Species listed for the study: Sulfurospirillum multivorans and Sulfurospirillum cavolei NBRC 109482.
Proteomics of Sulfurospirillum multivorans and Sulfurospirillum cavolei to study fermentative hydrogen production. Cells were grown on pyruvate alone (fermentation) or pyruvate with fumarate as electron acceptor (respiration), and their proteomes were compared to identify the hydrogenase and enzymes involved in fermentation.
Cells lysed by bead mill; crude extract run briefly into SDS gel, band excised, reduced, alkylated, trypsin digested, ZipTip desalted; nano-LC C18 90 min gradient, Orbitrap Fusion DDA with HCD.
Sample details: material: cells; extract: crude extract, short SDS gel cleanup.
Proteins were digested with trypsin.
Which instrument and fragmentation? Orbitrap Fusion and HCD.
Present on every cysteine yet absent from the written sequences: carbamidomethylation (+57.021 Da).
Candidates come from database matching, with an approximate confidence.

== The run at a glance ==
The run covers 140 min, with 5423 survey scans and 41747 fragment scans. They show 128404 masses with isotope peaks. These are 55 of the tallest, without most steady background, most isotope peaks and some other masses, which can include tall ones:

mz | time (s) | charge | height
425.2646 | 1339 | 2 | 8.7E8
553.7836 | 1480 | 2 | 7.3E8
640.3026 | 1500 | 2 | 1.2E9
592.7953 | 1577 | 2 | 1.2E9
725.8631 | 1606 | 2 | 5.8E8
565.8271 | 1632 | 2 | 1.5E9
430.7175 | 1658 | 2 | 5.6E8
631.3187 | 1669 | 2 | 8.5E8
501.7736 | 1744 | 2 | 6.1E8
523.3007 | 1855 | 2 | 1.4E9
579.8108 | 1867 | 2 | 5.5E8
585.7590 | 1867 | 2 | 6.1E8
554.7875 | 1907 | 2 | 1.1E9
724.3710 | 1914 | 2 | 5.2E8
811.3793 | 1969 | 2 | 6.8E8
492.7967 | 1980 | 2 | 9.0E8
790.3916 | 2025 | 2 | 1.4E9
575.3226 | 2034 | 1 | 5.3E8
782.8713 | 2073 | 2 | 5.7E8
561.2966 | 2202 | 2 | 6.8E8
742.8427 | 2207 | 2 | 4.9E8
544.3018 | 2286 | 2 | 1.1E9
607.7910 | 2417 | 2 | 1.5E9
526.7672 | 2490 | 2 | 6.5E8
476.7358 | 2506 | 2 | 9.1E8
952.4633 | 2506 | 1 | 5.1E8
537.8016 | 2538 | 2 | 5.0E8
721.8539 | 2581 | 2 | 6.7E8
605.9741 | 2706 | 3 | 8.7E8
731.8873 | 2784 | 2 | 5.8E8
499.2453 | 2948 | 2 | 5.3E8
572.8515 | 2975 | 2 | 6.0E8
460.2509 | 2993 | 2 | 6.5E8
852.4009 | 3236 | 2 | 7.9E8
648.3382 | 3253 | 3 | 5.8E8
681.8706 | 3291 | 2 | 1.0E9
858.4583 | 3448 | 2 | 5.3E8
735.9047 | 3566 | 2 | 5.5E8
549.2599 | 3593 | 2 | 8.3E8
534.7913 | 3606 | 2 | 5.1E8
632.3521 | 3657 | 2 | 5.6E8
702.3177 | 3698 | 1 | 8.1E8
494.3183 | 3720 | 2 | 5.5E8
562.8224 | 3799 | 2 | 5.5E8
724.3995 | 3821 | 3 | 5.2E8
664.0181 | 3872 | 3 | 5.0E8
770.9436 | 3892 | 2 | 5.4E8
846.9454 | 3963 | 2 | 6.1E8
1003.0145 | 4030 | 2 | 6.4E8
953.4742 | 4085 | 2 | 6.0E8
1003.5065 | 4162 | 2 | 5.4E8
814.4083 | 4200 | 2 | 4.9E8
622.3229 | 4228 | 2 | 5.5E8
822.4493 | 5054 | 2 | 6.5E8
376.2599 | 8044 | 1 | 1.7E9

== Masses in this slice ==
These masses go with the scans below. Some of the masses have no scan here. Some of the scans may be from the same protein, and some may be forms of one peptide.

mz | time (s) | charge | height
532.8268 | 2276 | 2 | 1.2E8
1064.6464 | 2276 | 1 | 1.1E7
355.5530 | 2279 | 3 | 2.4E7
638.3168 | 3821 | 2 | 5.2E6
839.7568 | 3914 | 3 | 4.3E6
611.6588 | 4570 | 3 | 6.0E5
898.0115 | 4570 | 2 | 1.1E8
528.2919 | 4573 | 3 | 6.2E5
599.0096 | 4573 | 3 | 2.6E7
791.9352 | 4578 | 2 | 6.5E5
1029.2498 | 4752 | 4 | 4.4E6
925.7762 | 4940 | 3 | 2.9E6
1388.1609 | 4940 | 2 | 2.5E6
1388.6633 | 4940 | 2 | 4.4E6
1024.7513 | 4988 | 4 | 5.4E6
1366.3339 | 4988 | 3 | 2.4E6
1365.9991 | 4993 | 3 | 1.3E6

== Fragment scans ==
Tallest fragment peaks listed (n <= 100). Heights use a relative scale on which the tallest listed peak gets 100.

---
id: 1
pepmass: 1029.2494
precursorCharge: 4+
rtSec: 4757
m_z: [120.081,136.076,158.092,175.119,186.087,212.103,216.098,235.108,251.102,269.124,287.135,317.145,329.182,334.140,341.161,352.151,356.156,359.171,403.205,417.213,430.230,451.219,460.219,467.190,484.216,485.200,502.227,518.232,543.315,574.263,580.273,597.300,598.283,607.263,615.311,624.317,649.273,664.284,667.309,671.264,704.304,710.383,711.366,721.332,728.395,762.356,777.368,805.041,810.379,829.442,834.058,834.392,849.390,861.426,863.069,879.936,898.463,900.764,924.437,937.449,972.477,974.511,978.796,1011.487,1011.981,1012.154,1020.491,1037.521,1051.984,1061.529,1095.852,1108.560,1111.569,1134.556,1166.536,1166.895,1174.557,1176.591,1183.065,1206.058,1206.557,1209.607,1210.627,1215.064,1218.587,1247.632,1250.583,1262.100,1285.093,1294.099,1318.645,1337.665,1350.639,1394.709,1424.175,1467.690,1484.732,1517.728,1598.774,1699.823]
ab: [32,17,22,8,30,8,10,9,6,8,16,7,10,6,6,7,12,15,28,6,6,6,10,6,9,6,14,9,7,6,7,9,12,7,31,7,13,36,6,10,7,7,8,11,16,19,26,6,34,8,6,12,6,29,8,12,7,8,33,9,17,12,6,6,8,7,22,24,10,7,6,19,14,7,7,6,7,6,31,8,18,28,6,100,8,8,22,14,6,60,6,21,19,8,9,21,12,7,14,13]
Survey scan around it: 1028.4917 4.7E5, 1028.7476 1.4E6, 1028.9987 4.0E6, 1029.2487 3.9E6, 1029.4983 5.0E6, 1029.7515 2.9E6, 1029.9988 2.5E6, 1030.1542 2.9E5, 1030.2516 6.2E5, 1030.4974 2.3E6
Fragment assignments:
m/z 120.08: Imm-F
m/z 136.08: Imm-Y
m/z 158.09: a2
m/z 175.12: y1
m/z 186.09: b2
m/z 216.10: int. SQ
m/z 235.11: int. SF
m/z 251.10: int. SY
m/z 269.12: b3-H2O
m/z 287.14: b3
m/z 317.15: int. TSQ
m/z 329.18: int. SQL
m/z 334.14: int. TSY-H2O
m/z 352.15: int. TSY
m/z 356.16: b4-H2O
m/z 403.21: y3
m/z 430.23: int. TSQL
m/z 451.22: int. TSYV
m/z 484.22: b5-H2O
m/z 485.20: b5-NH3
m/z 502.23: b5
m/z 518.23: y4
m/z 597.30: b6-H2O
m/z 598.28: b6-NH3
m/z 615.31: b6
m/z 649.27: y5
m/z 671.26: int. PTQNDD
m/z 710.38: b7-H2O
m/z 711.37: b7-NH3
m/z 728.40: b7
m/z 762.36: y6
m/z 810.38: y21(3+)
m/z 829.44: b8
m/z 834.06: y22(3+)
m/z 834.39: y22(3+) isotope
m/z 861.43: y7
m/z 863.07: y23(3+)
m/z 879.94: y15(2+)
m/z 898.46: b9-H2O
m/z 900.76: y24(3+)
m/z 937.45: y16(2+)
m/z 974.51: y8
m/z 978.80: y26(3+)
m/z 1051.98: y18(2+)
m/z 1061.53: b10-H2O
m/z 1111.57: y9
m/z 1166.54: y20(2+)
m/z 1183.07: y21-CH4SO(2+)
m/z 1206.06: y21-H2O(2+)
m/z 1206.56: y21-NH3(2+)
m/z 1210.63: y10
m/z 1215.06: y21(2+)
m/z 1218.59: y22-CH4SO(2+)
m/z 1247.63: b12-H2O
m/z 1250.58: y22(2+)
m/z 1262.10: y23-CH4SO(2+)
m/z 1285.09: y23-H2O(2+)
m/z 1294.10: y23(2+)
m/z 1318.65: y24-CH4SO(2+)
m/z 1350.64: y24(2+)
m/z 1424.18: y25(2+)
m/z 1467.69: y26(2+)
Likeliest peptide: NATSQLLTSYVSFISAPTQNDDGSM(ox)KEVHIVLMDNNR at M+2 (prob. 0.98)
Source protein: Oxidoreductase, YkgE/YkgF-like (SMUL_1318, A0AA86ALB8)

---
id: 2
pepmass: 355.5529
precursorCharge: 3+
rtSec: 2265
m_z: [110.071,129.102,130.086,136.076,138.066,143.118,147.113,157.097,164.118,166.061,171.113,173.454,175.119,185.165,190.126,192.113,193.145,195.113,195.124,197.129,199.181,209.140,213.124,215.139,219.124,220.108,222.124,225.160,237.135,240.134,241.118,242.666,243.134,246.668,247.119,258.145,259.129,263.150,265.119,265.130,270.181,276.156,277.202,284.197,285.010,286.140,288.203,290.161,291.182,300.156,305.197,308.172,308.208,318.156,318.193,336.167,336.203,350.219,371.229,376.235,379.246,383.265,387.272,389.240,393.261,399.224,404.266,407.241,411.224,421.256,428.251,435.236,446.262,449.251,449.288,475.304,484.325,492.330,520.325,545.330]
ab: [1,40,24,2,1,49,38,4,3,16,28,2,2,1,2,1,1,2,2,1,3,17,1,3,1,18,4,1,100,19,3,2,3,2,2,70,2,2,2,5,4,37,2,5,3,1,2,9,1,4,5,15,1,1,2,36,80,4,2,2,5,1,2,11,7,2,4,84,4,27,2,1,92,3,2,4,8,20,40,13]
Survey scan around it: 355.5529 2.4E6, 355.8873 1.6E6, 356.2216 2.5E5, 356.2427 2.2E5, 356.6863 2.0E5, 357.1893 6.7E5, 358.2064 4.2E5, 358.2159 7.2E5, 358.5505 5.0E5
Fragment assignments:
m/z 110.07: Imm-H
m/z 129.10: y1-H2O
m/z 130.09: y1-NH3
m/z 143.12: int. VA-CO
m/z 147.11: y1
m/z 157.10: int. VG
m/z 171.11: int. VA
m/z 195.12: y3(2+)
m/z 209.14: a2
m/z 215.14: int. LE-CO
m/z 219.12: b2-H2O
m/z 237.14: b2
m/z 243.13: int. LE
m/z 258.15: y2-H2O
m/z 259.13: y2-NH3
m/z 270.18: int. LVG
m/z 276.16: y2
m/z 284.20: int. VAL
m/z 300.16: int. GLE
m/z 308.17: int. HVA
m/z 308.21: a3
m/z 318.19: b3-H2O
m/z 336.20: b3
m/z 371.23: y3-H2O
m/z 379.25: a4
m/z 383.27: int. VALV
m/z 389.24: y3
m/z 399.22: int. VGLE
m/z 407.24: b4
m/z 421.26: int. HVAL
m/z 428.25: y4-H2O
m/z 446.26: y4
m/z 492.33: a5
m/z 520.33: b5
m/z 545.33: y5
Likeliest peptide: VHVALVGLEK (prob. 0.99)
Source protein: Oxidoreductase, YkgE/YkgF-like (SMUL_1318, A0AA86ALB8)

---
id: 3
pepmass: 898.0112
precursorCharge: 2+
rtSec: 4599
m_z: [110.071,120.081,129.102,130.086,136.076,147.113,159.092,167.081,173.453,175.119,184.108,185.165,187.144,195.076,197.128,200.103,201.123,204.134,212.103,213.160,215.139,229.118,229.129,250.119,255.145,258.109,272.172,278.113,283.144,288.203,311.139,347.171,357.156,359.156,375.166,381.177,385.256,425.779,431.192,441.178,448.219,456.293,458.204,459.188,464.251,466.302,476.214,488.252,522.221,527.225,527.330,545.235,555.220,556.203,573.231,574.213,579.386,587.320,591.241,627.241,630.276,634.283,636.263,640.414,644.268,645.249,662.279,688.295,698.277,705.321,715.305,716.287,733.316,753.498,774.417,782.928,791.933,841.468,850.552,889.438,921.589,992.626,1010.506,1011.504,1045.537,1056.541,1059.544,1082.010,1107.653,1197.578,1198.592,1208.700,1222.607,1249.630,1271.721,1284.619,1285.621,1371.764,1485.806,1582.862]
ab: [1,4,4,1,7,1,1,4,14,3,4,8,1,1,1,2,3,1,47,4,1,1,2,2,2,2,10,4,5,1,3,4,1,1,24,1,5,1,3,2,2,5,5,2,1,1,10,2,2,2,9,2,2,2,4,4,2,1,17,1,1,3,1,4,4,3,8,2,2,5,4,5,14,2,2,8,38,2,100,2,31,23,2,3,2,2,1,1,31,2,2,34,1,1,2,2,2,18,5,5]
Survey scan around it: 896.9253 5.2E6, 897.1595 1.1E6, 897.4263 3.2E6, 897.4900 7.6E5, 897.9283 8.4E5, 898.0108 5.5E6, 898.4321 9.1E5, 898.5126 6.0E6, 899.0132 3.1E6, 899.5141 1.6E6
Fragment assignments:
m/z 136.08: Imm-Y
m/z 175.12: y1
m/z 184.11: int. PN-CO
m/z 185.17: a2
m/z 197.13: int. VP
m/z 212.10: int. PN
m/z 213.16: b2
m/z 250.12: int. NY-CO
m/z 255.15: y2-NH3
m/z 258.11: int. DAA
m/z 272.17: y2
m/z 278.11: int. NY
m/z 359.16: int. TDAA
m/z 375.17: int. PNY
m/z 385.26: y3
m/z 425.78: y8(2+)
m/z 456.29: y4
m/z 466.30: int. PILAA
m/z 476.21: int. PNYT
m/z 527.33: y5
m/z 579.39: int. PILAAL
m/z 587.32: b5
m/z 591.24: int. PNYTD
m/z 640.41: y6
m/z 662.28: int. PNYTDA
m/z 753.50: y7
m/z 782.93: y15-H2O(2+)
m/z 791.93: y15(2+)
m/z 841.47: y16(2+)
m/z 850.55: y8
m/z 921.59: y9
m/z 992.63: y10
m/z 1107.65: y11
m/z 1208.70: y12
m/z 1371.76: y13
m/z 1485.81: y14
m/z 1582.86: y15
Likeliest peptide: LVPNYTDAAPILAALPR (prob. 0.99)
Source protein: Oxidoreductase, YkgE/YkgF-like (SMUL_1318, A0AA86ALB8)

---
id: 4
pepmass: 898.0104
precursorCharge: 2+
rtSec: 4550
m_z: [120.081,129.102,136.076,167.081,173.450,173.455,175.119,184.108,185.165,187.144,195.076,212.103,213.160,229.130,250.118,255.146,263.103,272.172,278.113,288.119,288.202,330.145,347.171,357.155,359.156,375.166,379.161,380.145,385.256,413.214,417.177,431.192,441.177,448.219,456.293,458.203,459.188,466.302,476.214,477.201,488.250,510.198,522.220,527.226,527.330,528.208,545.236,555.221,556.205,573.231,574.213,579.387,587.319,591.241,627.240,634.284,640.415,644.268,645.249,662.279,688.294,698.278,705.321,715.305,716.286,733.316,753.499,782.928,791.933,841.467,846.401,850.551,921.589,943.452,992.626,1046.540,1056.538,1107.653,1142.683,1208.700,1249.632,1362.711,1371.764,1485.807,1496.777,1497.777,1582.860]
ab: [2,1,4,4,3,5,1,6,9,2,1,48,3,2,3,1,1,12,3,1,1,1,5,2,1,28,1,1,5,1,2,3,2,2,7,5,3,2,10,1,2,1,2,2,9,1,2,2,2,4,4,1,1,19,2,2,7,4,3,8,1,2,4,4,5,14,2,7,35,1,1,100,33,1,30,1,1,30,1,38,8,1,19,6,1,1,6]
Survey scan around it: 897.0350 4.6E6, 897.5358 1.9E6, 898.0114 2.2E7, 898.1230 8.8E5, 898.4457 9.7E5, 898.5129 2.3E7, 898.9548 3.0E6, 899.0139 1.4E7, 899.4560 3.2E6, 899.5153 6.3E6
Same precursor as scan 3. Shared peaks include that scan's y10, y11, y12, y13, y14, y15, y15(2+) and y16(2+).
Fragment assignments:
m/z 136.08: Imm-Y
m/z 175.12: y1
m/z 184.11: int. PN-CO
m/z 185.17: a2
m/z 212.10: int. PN
m/z 213.16: b2
m/z 250.12: int. NY-CO
m/z 255.15: y2-NH3
m/z 272.17: y2
m/z 278.11: int. NY
m/z 288.12: int. TDA
m/z 359.16: int. TDAA
m/z 375.17: int. PNY
m/z 379.16: int. NYT
m/z 380.15: int. YTD
m/z 385.26: y3
m/z 456.29: y4
m/z 466.30: int. PILAA
m/z 476.21: int. PNYT
m/z 527.33: y5
m/z 579.39: int. PILAAL
m/z 587.32: b5
m/z 591.24: int. PNYTD
m/z 640.42: y6
m/z 662.28: int. PNYTDA
m/z 753.50: y7
m/z 782.93: y15-H2O(2+)
m/z 791.93: y15(2+)
m/z 841.47: y16(2+)
m/z 850.55: y8
m/z 921.59: y9
m/z 992.63: y10
m/z 1107.65: y11
m/z 1208.70: y12
m/z 1371.76: y13
m/z 1485.81: y14
m/z 1582.86: y15
Likeliest peptide: LVPNYTDAAPILAALPR (prob. 0.99)
Source protein: Oxidoreductase, YkgE/YkgF-like (SMUL_1318, A0AA86ALB8)

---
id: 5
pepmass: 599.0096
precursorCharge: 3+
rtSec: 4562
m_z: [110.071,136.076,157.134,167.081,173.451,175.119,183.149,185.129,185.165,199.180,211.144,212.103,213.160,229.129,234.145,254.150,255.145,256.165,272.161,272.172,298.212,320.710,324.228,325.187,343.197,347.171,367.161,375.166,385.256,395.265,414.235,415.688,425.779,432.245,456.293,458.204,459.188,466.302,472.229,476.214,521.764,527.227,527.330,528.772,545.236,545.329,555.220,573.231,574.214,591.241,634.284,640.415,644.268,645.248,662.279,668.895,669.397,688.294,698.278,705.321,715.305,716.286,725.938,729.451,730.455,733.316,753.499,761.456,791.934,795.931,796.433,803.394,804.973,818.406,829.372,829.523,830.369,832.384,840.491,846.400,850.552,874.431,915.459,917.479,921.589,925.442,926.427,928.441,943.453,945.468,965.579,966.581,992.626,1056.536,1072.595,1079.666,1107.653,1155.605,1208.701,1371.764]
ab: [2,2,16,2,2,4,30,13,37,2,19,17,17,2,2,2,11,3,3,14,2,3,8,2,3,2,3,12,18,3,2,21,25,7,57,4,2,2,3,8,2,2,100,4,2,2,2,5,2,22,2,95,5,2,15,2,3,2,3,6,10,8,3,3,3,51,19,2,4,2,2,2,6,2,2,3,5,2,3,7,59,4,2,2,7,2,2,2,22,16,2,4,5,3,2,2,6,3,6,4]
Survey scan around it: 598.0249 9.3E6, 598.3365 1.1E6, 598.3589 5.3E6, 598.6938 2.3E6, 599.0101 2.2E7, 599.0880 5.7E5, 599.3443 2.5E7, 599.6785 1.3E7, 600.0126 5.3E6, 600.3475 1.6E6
The same neutral mass as scan 4, at another charge and at about the same time. Shared peaks include that scan's y7, y8, y9, y10, y11, y12, y13 and y15(2+).
Fragment assignments:
m/z 136.08: Imm-Y
m/z 175.12: y1
m/z 183.15: int. PI-CO
m/z 185.17: a2
m/z 211.14: int. PI
m/z 212.10: int. PN
m/z 213.16: b2
m/z 255.15: y2-NH3
m/z 256.17: int. LAA
m/z 272.17: y2
m/z 298.21: int. ILA
m/z 320.71: y6(2+)
m/z 324.23: int. PIL
m/z 375.17: int. PNY
m/z 385.26: y3
m/z 395.27: int. APIL
m/z 425.78: y8(2+)
m/z 456.29: y4
m/z 466.30: int. PILAA
m/z 476.21: int. PNYT
m/z 527.33: y5
m/z 545.33: y11-H2O(2+)
m/z 591.24: int. PNYTD
m/z 640.42: y6
m/z 662.28: int. PNYTDA
m/z 753.50: y7
m/z 791.93: y15(2+)
m/z 803.39: b7
m/z 850.55: y8
m/z 874.43: b8
m/z 917.48: a9
m/z 921.59: y9
m/z 928.44: b9-NH3
m/z 945.47: b9
m/z 992.63: y10
m/z 1107.65: y11
m/z 1155.61: b11
m/z 1208.70: y12
m/z 1371.76: y13
Likeliest peptide: LVPNYTDAAPILAALPR (prob. 0.99)
Source protein: Oxidoreductase, YkgE/YkgF-like (SMUL_1318, A0AA86ALB8)
Likely interfering peptide: LASALAWIHVAILPTSK, 3+, precursor 597.69. Ions: b2 185.13, y2 234.15, b3 272.16, b4 343.20, y4 432.25, y7 729.45, y9 965.58

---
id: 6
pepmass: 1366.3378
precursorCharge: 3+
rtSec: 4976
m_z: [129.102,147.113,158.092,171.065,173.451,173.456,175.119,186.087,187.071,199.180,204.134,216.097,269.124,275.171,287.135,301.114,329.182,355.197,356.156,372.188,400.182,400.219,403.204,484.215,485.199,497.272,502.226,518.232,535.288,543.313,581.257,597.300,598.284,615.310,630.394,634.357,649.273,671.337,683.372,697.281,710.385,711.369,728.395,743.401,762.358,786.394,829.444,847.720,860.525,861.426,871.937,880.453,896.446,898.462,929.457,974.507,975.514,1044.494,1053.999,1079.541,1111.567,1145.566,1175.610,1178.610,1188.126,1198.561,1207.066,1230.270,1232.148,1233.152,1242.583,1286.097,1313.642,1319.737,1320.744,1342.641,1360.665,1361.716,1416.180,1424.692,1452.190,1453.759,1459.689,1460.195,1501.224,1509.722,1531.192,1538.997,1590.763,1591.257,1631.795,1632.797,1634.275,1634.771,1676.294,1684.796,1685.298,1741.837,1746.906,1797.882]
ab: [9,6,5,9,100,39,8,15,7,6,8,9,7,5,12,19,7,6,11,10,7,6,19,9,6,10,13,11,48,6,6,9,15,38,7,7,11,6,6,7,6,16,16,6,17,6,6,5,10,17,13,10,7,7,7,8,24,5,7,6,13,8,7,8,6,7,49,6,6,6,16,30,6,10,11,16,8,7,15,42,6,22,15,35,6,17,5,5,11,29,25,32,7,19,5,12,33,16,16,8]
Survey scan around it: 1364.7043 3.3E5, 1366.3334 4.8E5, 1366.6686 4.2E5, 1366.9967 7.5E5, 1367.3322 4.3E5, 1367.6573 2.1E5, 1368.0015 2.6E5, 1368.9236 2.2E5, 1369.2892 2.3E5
Fragment assignments:
m/z 158.09: a2
m/z 175.12: y1
m/z 186.09: b2
m/z 269.12: b3-H2O
m/z 287.14: b3
m/z 329.18: int. SQL
m/z 356.16: b4-H2O
m/z 403.20: y3
m/z 484.22: b5-H2O
m/z 485.20: b5-NH3
m/z 502.23: b5
m/z 518.23: y4
m/z 597.30: b6-H2O
m/z 598.28: b6-NH3
m/z 615.31: b6
m/z 649.27: y5
m/z 710.39: b7-H2O
m/z 711.37: b7-NH3
m/z 728.40: b7
m/z 762.36: y6
m/z 829.44: b8
m/z 861.43: y7
m/z 871.94: y15(2+)
m/z 898.46: b9-H2O
m/z 929.46: y16(2+)
m/z 974.51: y8
m/z 975.51: y8 isotope
m/z 1079.54: b10
m/z 1111.57: y9
m/z 1178.61: b11
m/z 1198.56: y21-NH3(2+)
m/z 1207.07: y21(2+)
m/z 1242.58: y22(2+)
m/z 1286.10: y23(2+)
m/z 1342.64: y24(2+)
m/z 1416.18: y25(2+)
m/z 1459.69: y26(2+)
m/z 1460.20: y26(2+) isotope
m/z 1590.76: y28(2+)
m/z 1591.26: y28(2+) isotope
m/z 1634.28: y29(2+)
m/z 1634.77: y29(2+) isotope
m/z 1676.29: y30-NH3(2+)
m/z 1684.80: y30(2+)
m/z 1685.30: y30(2+) isotope
m/z 1797.88: y32(2+)
Likeliest peptide: NATSQLLTSYVSFISAPTQNDDGSMKEVHIVLMDNNR at M+1 (prob. 0.99)
Source protein: Oxidoreductase, YkgE/YkgF-like (SMUL_1318, A0AA86ALB8)

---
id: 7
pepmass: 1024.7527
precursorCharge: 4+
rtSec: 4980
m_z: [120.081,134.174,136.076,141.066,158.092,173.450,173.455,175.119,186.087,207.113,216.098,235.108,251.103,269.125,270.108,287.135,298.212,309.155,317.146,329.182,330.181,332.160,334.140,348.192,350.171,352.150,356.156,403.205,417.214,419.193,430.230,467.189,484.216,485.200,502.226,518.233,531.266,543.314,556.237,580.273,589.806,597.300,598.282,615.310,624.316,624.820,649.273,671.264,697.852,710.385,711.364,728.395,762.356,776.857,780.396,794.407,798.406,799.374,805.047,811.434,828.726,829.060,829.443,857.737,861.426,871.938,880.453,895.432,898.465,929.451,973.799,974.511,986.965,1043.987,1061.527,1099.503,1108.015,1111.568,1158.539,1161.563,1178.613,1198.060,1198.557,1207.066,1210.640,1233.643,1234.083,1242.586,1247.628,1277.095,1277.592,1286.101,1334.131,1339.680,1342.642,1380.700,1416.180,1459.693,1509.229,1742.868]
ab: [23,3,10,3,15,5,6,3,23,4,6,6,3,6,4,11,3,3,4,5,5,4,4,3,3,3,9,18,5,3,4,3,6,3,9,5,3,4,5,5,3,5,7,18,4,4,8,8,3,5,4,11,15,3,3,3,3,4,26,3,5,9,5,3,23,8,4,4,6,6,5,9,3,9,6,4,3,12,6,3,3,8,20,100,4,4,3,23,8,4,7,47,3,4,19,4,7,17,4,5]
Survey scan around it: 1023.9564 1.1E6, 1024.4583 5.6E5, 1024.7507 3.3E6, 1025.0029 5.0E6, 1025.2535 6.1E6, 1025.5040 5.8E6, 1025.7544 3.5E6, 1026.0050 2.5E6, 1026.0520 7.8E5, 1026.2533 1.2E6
Fragment assignments:
m/z 120.08: Imm-F
m/z 136.08: Imm-Y
m/z 158.09: a2
m/z 175.12: y1
m/z 186.09: b2
m/z 207.11: int. SF-CO
m/z 216.10: int. SQ
m/z 235.11: int. SF
m/z 251.10: int. SY
m/z 269.13: b3-H2O
m/z 270.11: b3-NH3
m/z 287.14: b3
m/z 317.15: int. TSQ
m/z 329.18: int. SQL
m/z 330.18: int. SFI-H2O
m/z 332.16: int. SYV-H2O
m/z 334.14: int. TSY-H2O
m/z 348.19: int. SFI
m/z 350.17: int. SYV
m/z 352.15: int. TSY
m/z 356.16: b4-H2O
m/z 403.21: y3
m/z 430.23: int. TSQL
m/z 484.22: b5-H2O
m/z 485.20: b5-NH3
m/z 502.23: b5
m/z 518.23: y4
m/z 556.24: int. PTQND
m/z 597.30: b6-H2O
m/z 598.28: b6-NH3
m/z 615.31: b6
m/z 649.27: y5
m/z 671.26: int. PTQNDD
m/z 710.39: b7-H2O
m/z 711.36: b7-NH3
m/z 728.40: b7
m/z 762.36: y6
m/z 805.05: y21(3+)
m/z 811.43: b8-H2O
m/z 828.73: y22(3+)
m/z 829.06: y22(3+) isotope
m/z 829.44: b8
m/z 857.74: y23(3+)
m/z 861.43: y7
m/z 871.94: y15(2+)
m/z 895.43: y24(3+)
m/z 898.47: b9-H2O
m/z 929.45: y16(2+)
m/z 974.51: y8
m/z 986.97: y17(2+)
m/z 1043.99: y18(2+)
m/z 1061.53: b10-H2O
m/z 1099.50: y19-NH3(2+)
m/z 1108.02: y19(2+)
m/z 1111.57: y9
m/z 1158.54: y20(2+)
m/z 1178.61: b11
m/z 1198.06: y21-H2O(2+)
m/z 1198.56: y21-NH3(2+)
m/z 1207.07: y21(2+)
m/z 1210.64: y10
m/z 1242.59: y22(2+)
m/z 1247.63: b12-H2O
m/z 1277.10: y23-H2O(2+)
m/z 1277.59: y23-NH3(2+)
m/z 1286.10: y23(2+)
m/z 1334.13: y24-NH3(2+)
m/z 1339.68: y11
m/z 1342.64: y24(2+)
m/z 1416.18: y25(2+)
m/z 1459.69: y26(2+)
m/z 1509.23: y27(2+)
m/z 1742.87: y15
Likeliest peptide: NATSQLLTSYVSFISAPTQNDDGSMKEVHIVLMDNNR (prob. 0.99)
Source protein: Oxidoreductase, YkgE/YkgF-like (SMUL_1318, A0AA86ALB8)

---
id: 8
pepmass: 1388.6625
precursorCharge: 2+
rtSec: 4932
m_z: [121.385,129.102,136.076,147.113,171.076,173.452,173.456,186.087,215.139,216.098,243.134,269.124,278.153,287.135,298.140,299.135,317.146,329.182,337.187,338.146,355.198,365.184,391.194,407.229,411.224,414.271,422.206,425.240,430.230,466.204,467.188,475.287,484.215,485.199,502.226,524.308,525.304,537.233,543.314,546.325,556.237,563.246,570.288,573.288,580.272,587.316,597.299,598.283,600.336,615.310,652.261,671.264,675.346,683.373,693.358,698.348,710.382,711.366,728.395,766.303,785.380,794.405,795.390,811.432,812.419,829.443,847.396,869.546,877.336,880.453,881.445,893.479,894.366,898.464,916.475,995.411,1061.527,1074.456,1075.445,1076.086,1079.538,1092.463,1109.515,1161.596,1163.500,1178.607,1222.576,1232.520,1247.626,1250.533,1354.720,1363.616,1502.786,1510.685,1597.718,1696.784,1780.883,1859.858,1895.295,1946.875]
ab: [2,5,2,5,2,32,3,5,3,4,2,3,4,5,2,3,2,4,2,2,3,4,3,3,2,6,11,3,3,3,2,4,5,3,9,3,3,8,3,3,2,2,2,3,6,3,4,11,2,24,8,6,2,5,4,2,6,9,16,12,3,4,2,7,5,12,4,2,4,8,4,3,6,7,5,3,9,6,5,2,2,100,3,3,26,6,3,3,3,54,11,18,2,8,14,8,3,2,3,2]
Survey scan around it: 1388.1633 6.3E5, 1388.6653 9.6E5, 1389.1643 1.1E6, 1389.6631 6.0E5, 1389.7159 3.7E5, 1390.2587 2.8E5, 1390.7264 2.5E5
Fragment assignments:
m/z 129.10: y1-H2O
m/z 136.08: Imm-Y
m/z 147.11: y1
m/z 186.09: b2
m/z 215.14: int. LT
m/z 216.10: int. SQ
m/z 269.12: b3-H2O
m/z 278.15: y2
m/z 287.14: b3
m/z 299.14: int. TSQ-H2O
m/z 317.15: int. TSQ
m/z 329.18: int. SQL
m/z 365.18: y3
m/z 422.21: y4
m/z 430.23: int. TSQL
m/z 484.22: b5-H2O
m/z 485.20: b5-NH3
m/z 502.23: b5
m/z 537.23: y5
m/z 556.24: int. PTQND
m/z 587.32: a6
m/z 597.30: b6-H2O
m/z 598.28: b6-NH3
m/z 615.31: b6
m/z 652.26: y6
m/z 671.26: int. PTQNDD
m/z 710.38: b7-H2O
m/z 711.37: b7-NH3
m/z 728.40: b7
m/z 766.30: y7
m/z 811.43: b8-H2O
m/z 812.42: b8-NH3
m/z 829.44: b8
m/z 877.34: y8-NH3
m/z 894.37: y8
m/z 898.46: b9-H2O
m/z 916.48: b9
m/z 995.41: y9
m/z 1061.53: b10-H2O
m/z 1074.46: y10-H2O
m/z 1075.45: y10-NH3
m/z 1079.54: b10
m/z 1092.46: y10
m/z 1163.50: y11
m/z 1178.61: b11
m/z 1232.52: y12-H2O
m/z 1247.63: b12-H2O
m/z 1250.53: y12
m/z 1363.62: y13
m/z 1510.69: y14
m/z 1597.72: y15
m/z 1696.78: y16
m/z 1859.86: y17
m/z 1946.88: y18
Likeliest peptide: NATSQLLTSYVSFISAPTQNDDGSMK at M+1 (prob. 0.99)
Source protein: Oxidoreductase, YkgE/YkgF-like (SMUL_1318, A0AA86ALB8)

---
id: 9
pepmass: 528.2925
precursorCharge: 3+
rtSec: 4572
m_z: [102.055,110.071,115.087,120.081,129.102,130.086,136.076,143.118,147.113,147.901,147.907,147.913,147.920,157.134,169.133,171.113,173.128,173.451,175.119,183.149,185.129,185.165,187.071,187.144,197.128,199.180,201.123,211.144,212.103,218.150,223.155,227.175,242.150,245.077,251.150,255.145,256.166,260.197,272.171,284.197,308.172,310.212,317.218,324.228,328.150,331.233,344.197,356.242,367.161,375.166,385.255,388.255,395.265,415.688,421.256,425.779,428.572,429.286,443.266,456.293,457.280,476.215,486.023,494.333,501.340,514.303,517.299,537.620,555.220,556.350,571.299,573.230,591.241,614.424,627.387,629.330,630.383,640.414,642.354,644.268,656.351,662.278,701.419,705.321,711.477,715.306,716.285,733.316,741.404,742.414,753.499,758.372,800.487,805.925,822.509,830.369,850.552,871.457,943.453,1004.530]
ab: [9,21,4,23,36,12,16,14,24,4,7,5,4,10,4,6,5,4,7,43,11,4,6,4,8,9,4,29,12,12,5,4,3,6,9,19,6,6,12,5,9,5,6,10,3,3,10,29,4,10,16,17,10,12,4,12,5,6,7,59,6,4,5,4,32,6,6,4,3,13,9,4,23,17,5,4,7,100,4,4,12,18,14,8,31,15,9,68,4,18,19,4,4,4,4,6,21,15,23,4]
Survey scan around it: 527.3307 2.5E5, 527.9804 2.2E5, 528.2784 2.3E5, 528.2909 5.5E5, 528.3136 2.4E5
Against scan 4, this peptide measures about 212.15 Da lighter. Recurring here: that scan's y1, y2, y3, y4, y6, y7 and y8. Moved by the same mass: that scan's b5 to 375.17 (b3 here).
Fragment assignments:
m/z 136.08: Imm-Y
m/z 175.12: y1
m/z 212.10: b2
m/z 255.15: y2-NH3
m/z 256.17: int. LAA
m/z 272.17: y2
m/z 324.23: int. PIL
m/z 375.17: b3
m/z 385.26: y3
m/z 395.27: int. APIL
m/z 425.78: y8(2+)
m/z 456.29: y4
m/z 476.22: b4
m/z 573.23: b5-H2O
m/z 591.24: b5
m/z 640.41: y6
m/z 644.27: b6-H2O
m/z 662.28: b6
m/z 705.32: a7
m/z 715.31: b7-H2O
m/z 716.29: b7-NH3
m/z 733.32: b7
m/z 753.50: y7
m/z 830.37: b8
m/z 850.55: y8
m/z 943.45: b9
Likeliest peptide: PNYTDAAPILAALPR (prob. 0.99)
Source protein: Oxidoreductase, YkgE/YkgF-like (SMUL_1318, A0AA86ALB8)

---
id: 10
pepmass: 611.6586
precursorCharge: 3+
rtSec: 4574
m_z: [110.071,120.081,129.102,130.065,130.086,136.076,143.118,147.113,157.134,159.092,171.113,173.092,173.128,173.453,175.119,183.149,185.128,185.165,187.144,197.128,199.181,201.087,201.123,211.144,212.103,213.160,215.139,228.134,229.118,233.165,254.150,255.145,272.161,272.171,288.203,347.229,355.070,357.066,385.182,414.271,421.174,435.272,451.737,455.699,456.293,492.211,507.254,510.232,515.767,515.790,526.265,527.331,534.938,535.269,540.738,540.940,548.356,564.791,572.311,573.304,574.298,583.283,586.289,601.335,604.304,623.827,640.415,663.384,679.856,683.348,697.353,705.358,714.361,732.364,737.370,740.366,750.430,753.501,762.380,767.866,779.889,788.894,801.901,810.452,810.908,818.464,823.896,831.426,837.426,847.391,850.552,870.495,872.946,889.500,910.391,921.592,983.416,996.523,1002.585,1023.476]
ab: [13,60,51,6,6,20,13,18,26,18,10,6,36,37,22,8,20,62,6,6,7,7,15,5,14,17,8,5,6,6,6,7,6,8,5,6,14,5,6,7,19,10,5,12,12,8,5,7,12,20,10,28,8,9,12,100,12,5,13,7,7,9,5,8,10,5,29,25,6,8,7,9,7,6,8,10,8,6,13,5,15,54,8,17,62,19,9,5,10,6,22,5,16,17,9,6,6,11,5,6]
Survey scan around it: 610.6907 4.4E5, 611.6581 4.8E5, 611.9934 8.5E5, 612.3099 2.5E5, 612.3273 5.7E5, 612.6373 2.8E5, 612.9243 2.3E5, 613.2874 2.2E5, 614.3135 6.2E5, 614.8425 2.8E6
Against scan 3, this peptide measures about 37.95 Da heavier. Shared peaks include that scan's y1, y2, y4, y5, y6, y7, y8 and y9. Shifted by that mass, divided by the ion's charge: scan 3's y15(2+) to 810.91.
Fragment assignments:
m/z 136.08: Imm-Y
m/z 175.12: y1
m/z 185.17: a2
m/z 213.16: b2
m/z 255.15: y2-NH3
m/z 272.17: y2
m/z 456.29: y4
m/z 527.33: y5
m/z 540.94: y15(3+)
m/z 564.79: y11-NH3(2+)
m/z 573.30: y11(2+)
m/z 623.83: y12(2+)
m/z 640.42: y6
m/z 705.36: y13(2+)
m/z 753.50: y7
m/z 762.38: y14(2+)
m/z 801.90: y15-H2O(2+)
m/z 810.91: y15(2+)
m/z 850.55: y8
m/z 921.59: y9
m/z 983.42: b9
Likeliest peptide: LVPNYTDAAPILAALPR with a calcium ion in place of two protons (+37.947 Da); the site is not settled (prob. 0.90)
Source protein: Oxidoreductase, YkgE/YkgF-like (SMUL_1318, A0AA86ALB8)

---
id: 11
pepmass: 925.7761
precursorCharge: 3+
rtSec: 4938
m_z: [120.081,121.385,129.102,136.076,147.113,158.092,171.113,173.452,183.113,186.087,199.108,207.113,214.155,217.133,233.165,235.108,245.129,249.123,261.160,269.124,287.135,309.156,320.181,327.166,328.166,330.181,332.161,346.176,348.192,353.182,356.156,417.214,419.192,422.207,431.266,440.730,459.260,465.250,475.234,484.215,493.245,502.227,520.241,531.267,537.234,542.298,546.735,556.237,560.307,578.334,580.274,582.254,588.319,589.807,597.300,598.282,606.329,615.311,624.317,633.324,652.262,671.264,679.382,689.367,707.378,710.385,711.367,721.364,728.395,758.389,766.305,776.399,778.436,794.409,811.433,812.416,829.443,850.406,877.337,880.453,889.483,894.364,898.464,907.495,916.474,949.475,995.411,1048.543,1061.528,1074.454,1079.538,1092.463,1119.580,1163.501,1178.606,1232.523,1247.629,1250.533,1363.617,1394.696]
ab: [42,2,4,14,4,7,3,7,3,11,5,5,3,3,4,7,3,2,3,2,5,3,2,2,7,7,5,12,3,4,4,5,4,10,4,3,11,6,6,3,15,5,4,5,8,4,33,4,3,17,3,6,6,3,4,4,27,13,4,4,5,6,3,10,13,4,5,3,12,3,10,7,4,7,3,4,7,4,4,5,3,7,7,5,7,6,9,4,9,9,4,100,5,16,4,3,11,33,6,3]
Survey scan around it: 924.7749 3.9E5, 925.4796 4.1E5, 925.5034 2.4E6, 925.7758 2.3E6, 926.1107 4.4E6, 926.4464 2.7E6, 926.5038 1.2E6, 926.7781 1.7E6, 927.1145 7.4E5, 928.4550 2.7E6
Against scan 7, the neutral mass is about 1320.68 Da lighter. Shared peaks include that scan's b2, b3, b5, b6, b7, b8 and b11. Shifted by that mass, divided by the ion's charge: that scan's y21(2+) to 546.74 (y10(2+) here), y22(2+) to 582.25 (y11(2+) here).
Fragment assignments:
m/z 120.08: Imm-F
m/z 129.10: y1-H2O
m/z 136.08: Imm-Y
m/z 147.11: y1
m/z 158.09: a2
m/z 171.11: int. PT-CO
m/z 186.09: b2
m/z 199.11: int. PT
m/z 207.11: int. SF-CO
m/z 233.17: int. FI-CO
m/z 235.11: int. SF
m/z 261.16: int. FI
m/z 269.12: y5(2+)
m/z 287.14: b3
m/z 309.16: int. PTQ-H2O
m/z 327.17: int. PTQ
m/z 330.18: int. SFI-H2O
m/z 348.19: int. SFI
m/z 356.16: b4-H2O
m/z 422.21: y4
m/z 484.22: b5-H2O
m/z 502.23: b5
m/z 537.23: y5
m/z 546.74: y10(2+)
m/z 556.24: int. PTQND
m/z 582.25: y11(2+)
m/z 597.30: b6-H2O
m/z 598.28: b6-NH3
m/z 615.31: b6
m/z 652.26: y6
m/z 671.26: int. PTQNDD
m/z 710.39: b7-H2O
m/z 711.37: b7-NH3
m/z 728.40: b7
m/z 766.31: y7
m/z 811.43: b8-H2O
m/z 812.42: b8-NH3
m/z 829.44: b8
m/z 877.34: y8-NH3
m/z 894.36: y8
m/z 898.46: b9-H2O
m/z 916.47: b9
m/z 995.41: y9
m/z 1061.53: b10-H2O
m/z 1074.45: y10-H2O
m/z 1079.54: b10
m/z 1092.46: y10
m/z 1163.50: y11
m/z 1178.61: b11
m/z 1232.52: y12-H2O
m/z 1247.63: b12-H2O
m/z 1250.53: y12
m/z 1363.62: y13
m/z 1394.70: b13-H2O
Likeliest peptide: NATSQLLTSYVSFISAPTQNDDGSMK (prob. 0.99)
Source protein: Oxidoreductase, YkgE/YkgF-like (SMUL_1318, A0AA86ALB8)
Likely interfering peptide: QIQFDVAVVEGGDVFAR, 2+, precursor 925.48. Ions: y7 721.36, y8 850.41, y9 949.48, y10 1048.54, y11 1119.58

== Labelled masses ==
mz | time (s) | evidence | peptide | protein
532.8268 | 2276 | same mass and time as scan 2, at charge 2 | VHVALVGLEK | Oxidoreductase, YkgE/YkgF-like (A0AA86ALB8)
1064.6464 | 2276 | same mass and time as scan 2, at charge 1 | VHVALVGLEK | Oxidoreductase, YkgE/YkgF-like (A0AA86ALB8)
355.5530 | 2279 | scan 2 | VHVALVGLEK | Oxidoreductase, YkgE/YkgF-like (A0AA86ALB8)
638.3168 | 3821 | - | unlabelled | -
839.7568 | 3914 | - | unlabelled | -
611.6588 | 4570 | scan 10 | LVPNYTDAAPILAALPR + a calcium ion in place of two protons (+37.947 Da) (site open) | Oxidoreductase, YkgE/YkgF-like (A0AA86ALB8)
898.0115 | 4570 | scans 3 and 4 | LVPNYTDAAPILAALPR | Oxidoreductase, YkgE/YkgF-like (A0AA86ALB8)
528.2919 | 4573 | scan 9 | PNYTDAAPILAALPR | Oxidoreductase, YkgE/YkgF-like (A0AA86ALB8)
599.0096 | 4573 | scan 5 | LVPNYTDAAPILAALPR | Oxidoreductase, YkgE/YkgF-like (A0AA86ALB8)
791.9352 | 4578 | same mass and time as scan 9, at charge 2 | PNYTDAAPILAALPR | Oxidoreductase, YkgE/YkgF-like (A0AA86ALB8)
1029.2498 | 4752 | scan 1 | NATSQLLTSYVSFISAPTQNDDGSM(ox)KEVHIVLMDNNR at M+2 | Oxidoreductase, YkgE/YkgF-like (A0AA86ALB8)
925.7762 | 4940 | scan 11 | NATSQLLTSYVSFISAPTQNDDGSMK | Oxidoreductase, YkgE/YkgF-like (A0AA86ALB8)
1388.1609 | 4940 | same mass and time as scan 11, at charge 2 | NATSQLLTSYVSFISAPTQNDDGSMK | Oxidoreductase, YkgE/YkgF-like (A0AA86ALB8)
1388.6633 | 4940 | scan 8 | NATSQLLTSYVSFISAPTQNDDGSMK at M+1 | Oxidoreductase, YkgE/YkgF-like (A0AA86ALB8)
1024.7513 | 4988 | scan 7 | NATSQLLTSYVSFISAPTQNDDGSMKEVHIVLMDNNR | Oxidoreductase, YkgE/YkgF-like (A0AA86ALB8)
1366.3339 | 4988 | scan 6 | NATSQLLTSYVSFISAPTQNDDGSMKEVHIVLMDNNR at M+1 | Oxidoreductase, YkgE/YkgF-like (A0AA86ALB8)
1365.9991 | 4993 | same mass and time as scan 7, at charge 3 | NATSQLLTSYVSFISAPTQNDDGSMKEVHIVLMDNNR | Oxidoreductase, YkgE/YkgF-like (A0AA86ALB8)

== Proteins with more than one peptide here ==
- Scans 1, 2, 3, 4, 5, 6, 7, 8, 9, 10 and 11: 5 peptides of Oxidoreductase, YkgE/YkgF-like (SMUL_1318, A0AA86ALB8). These scans cover residues 226-289 of its 708 residues.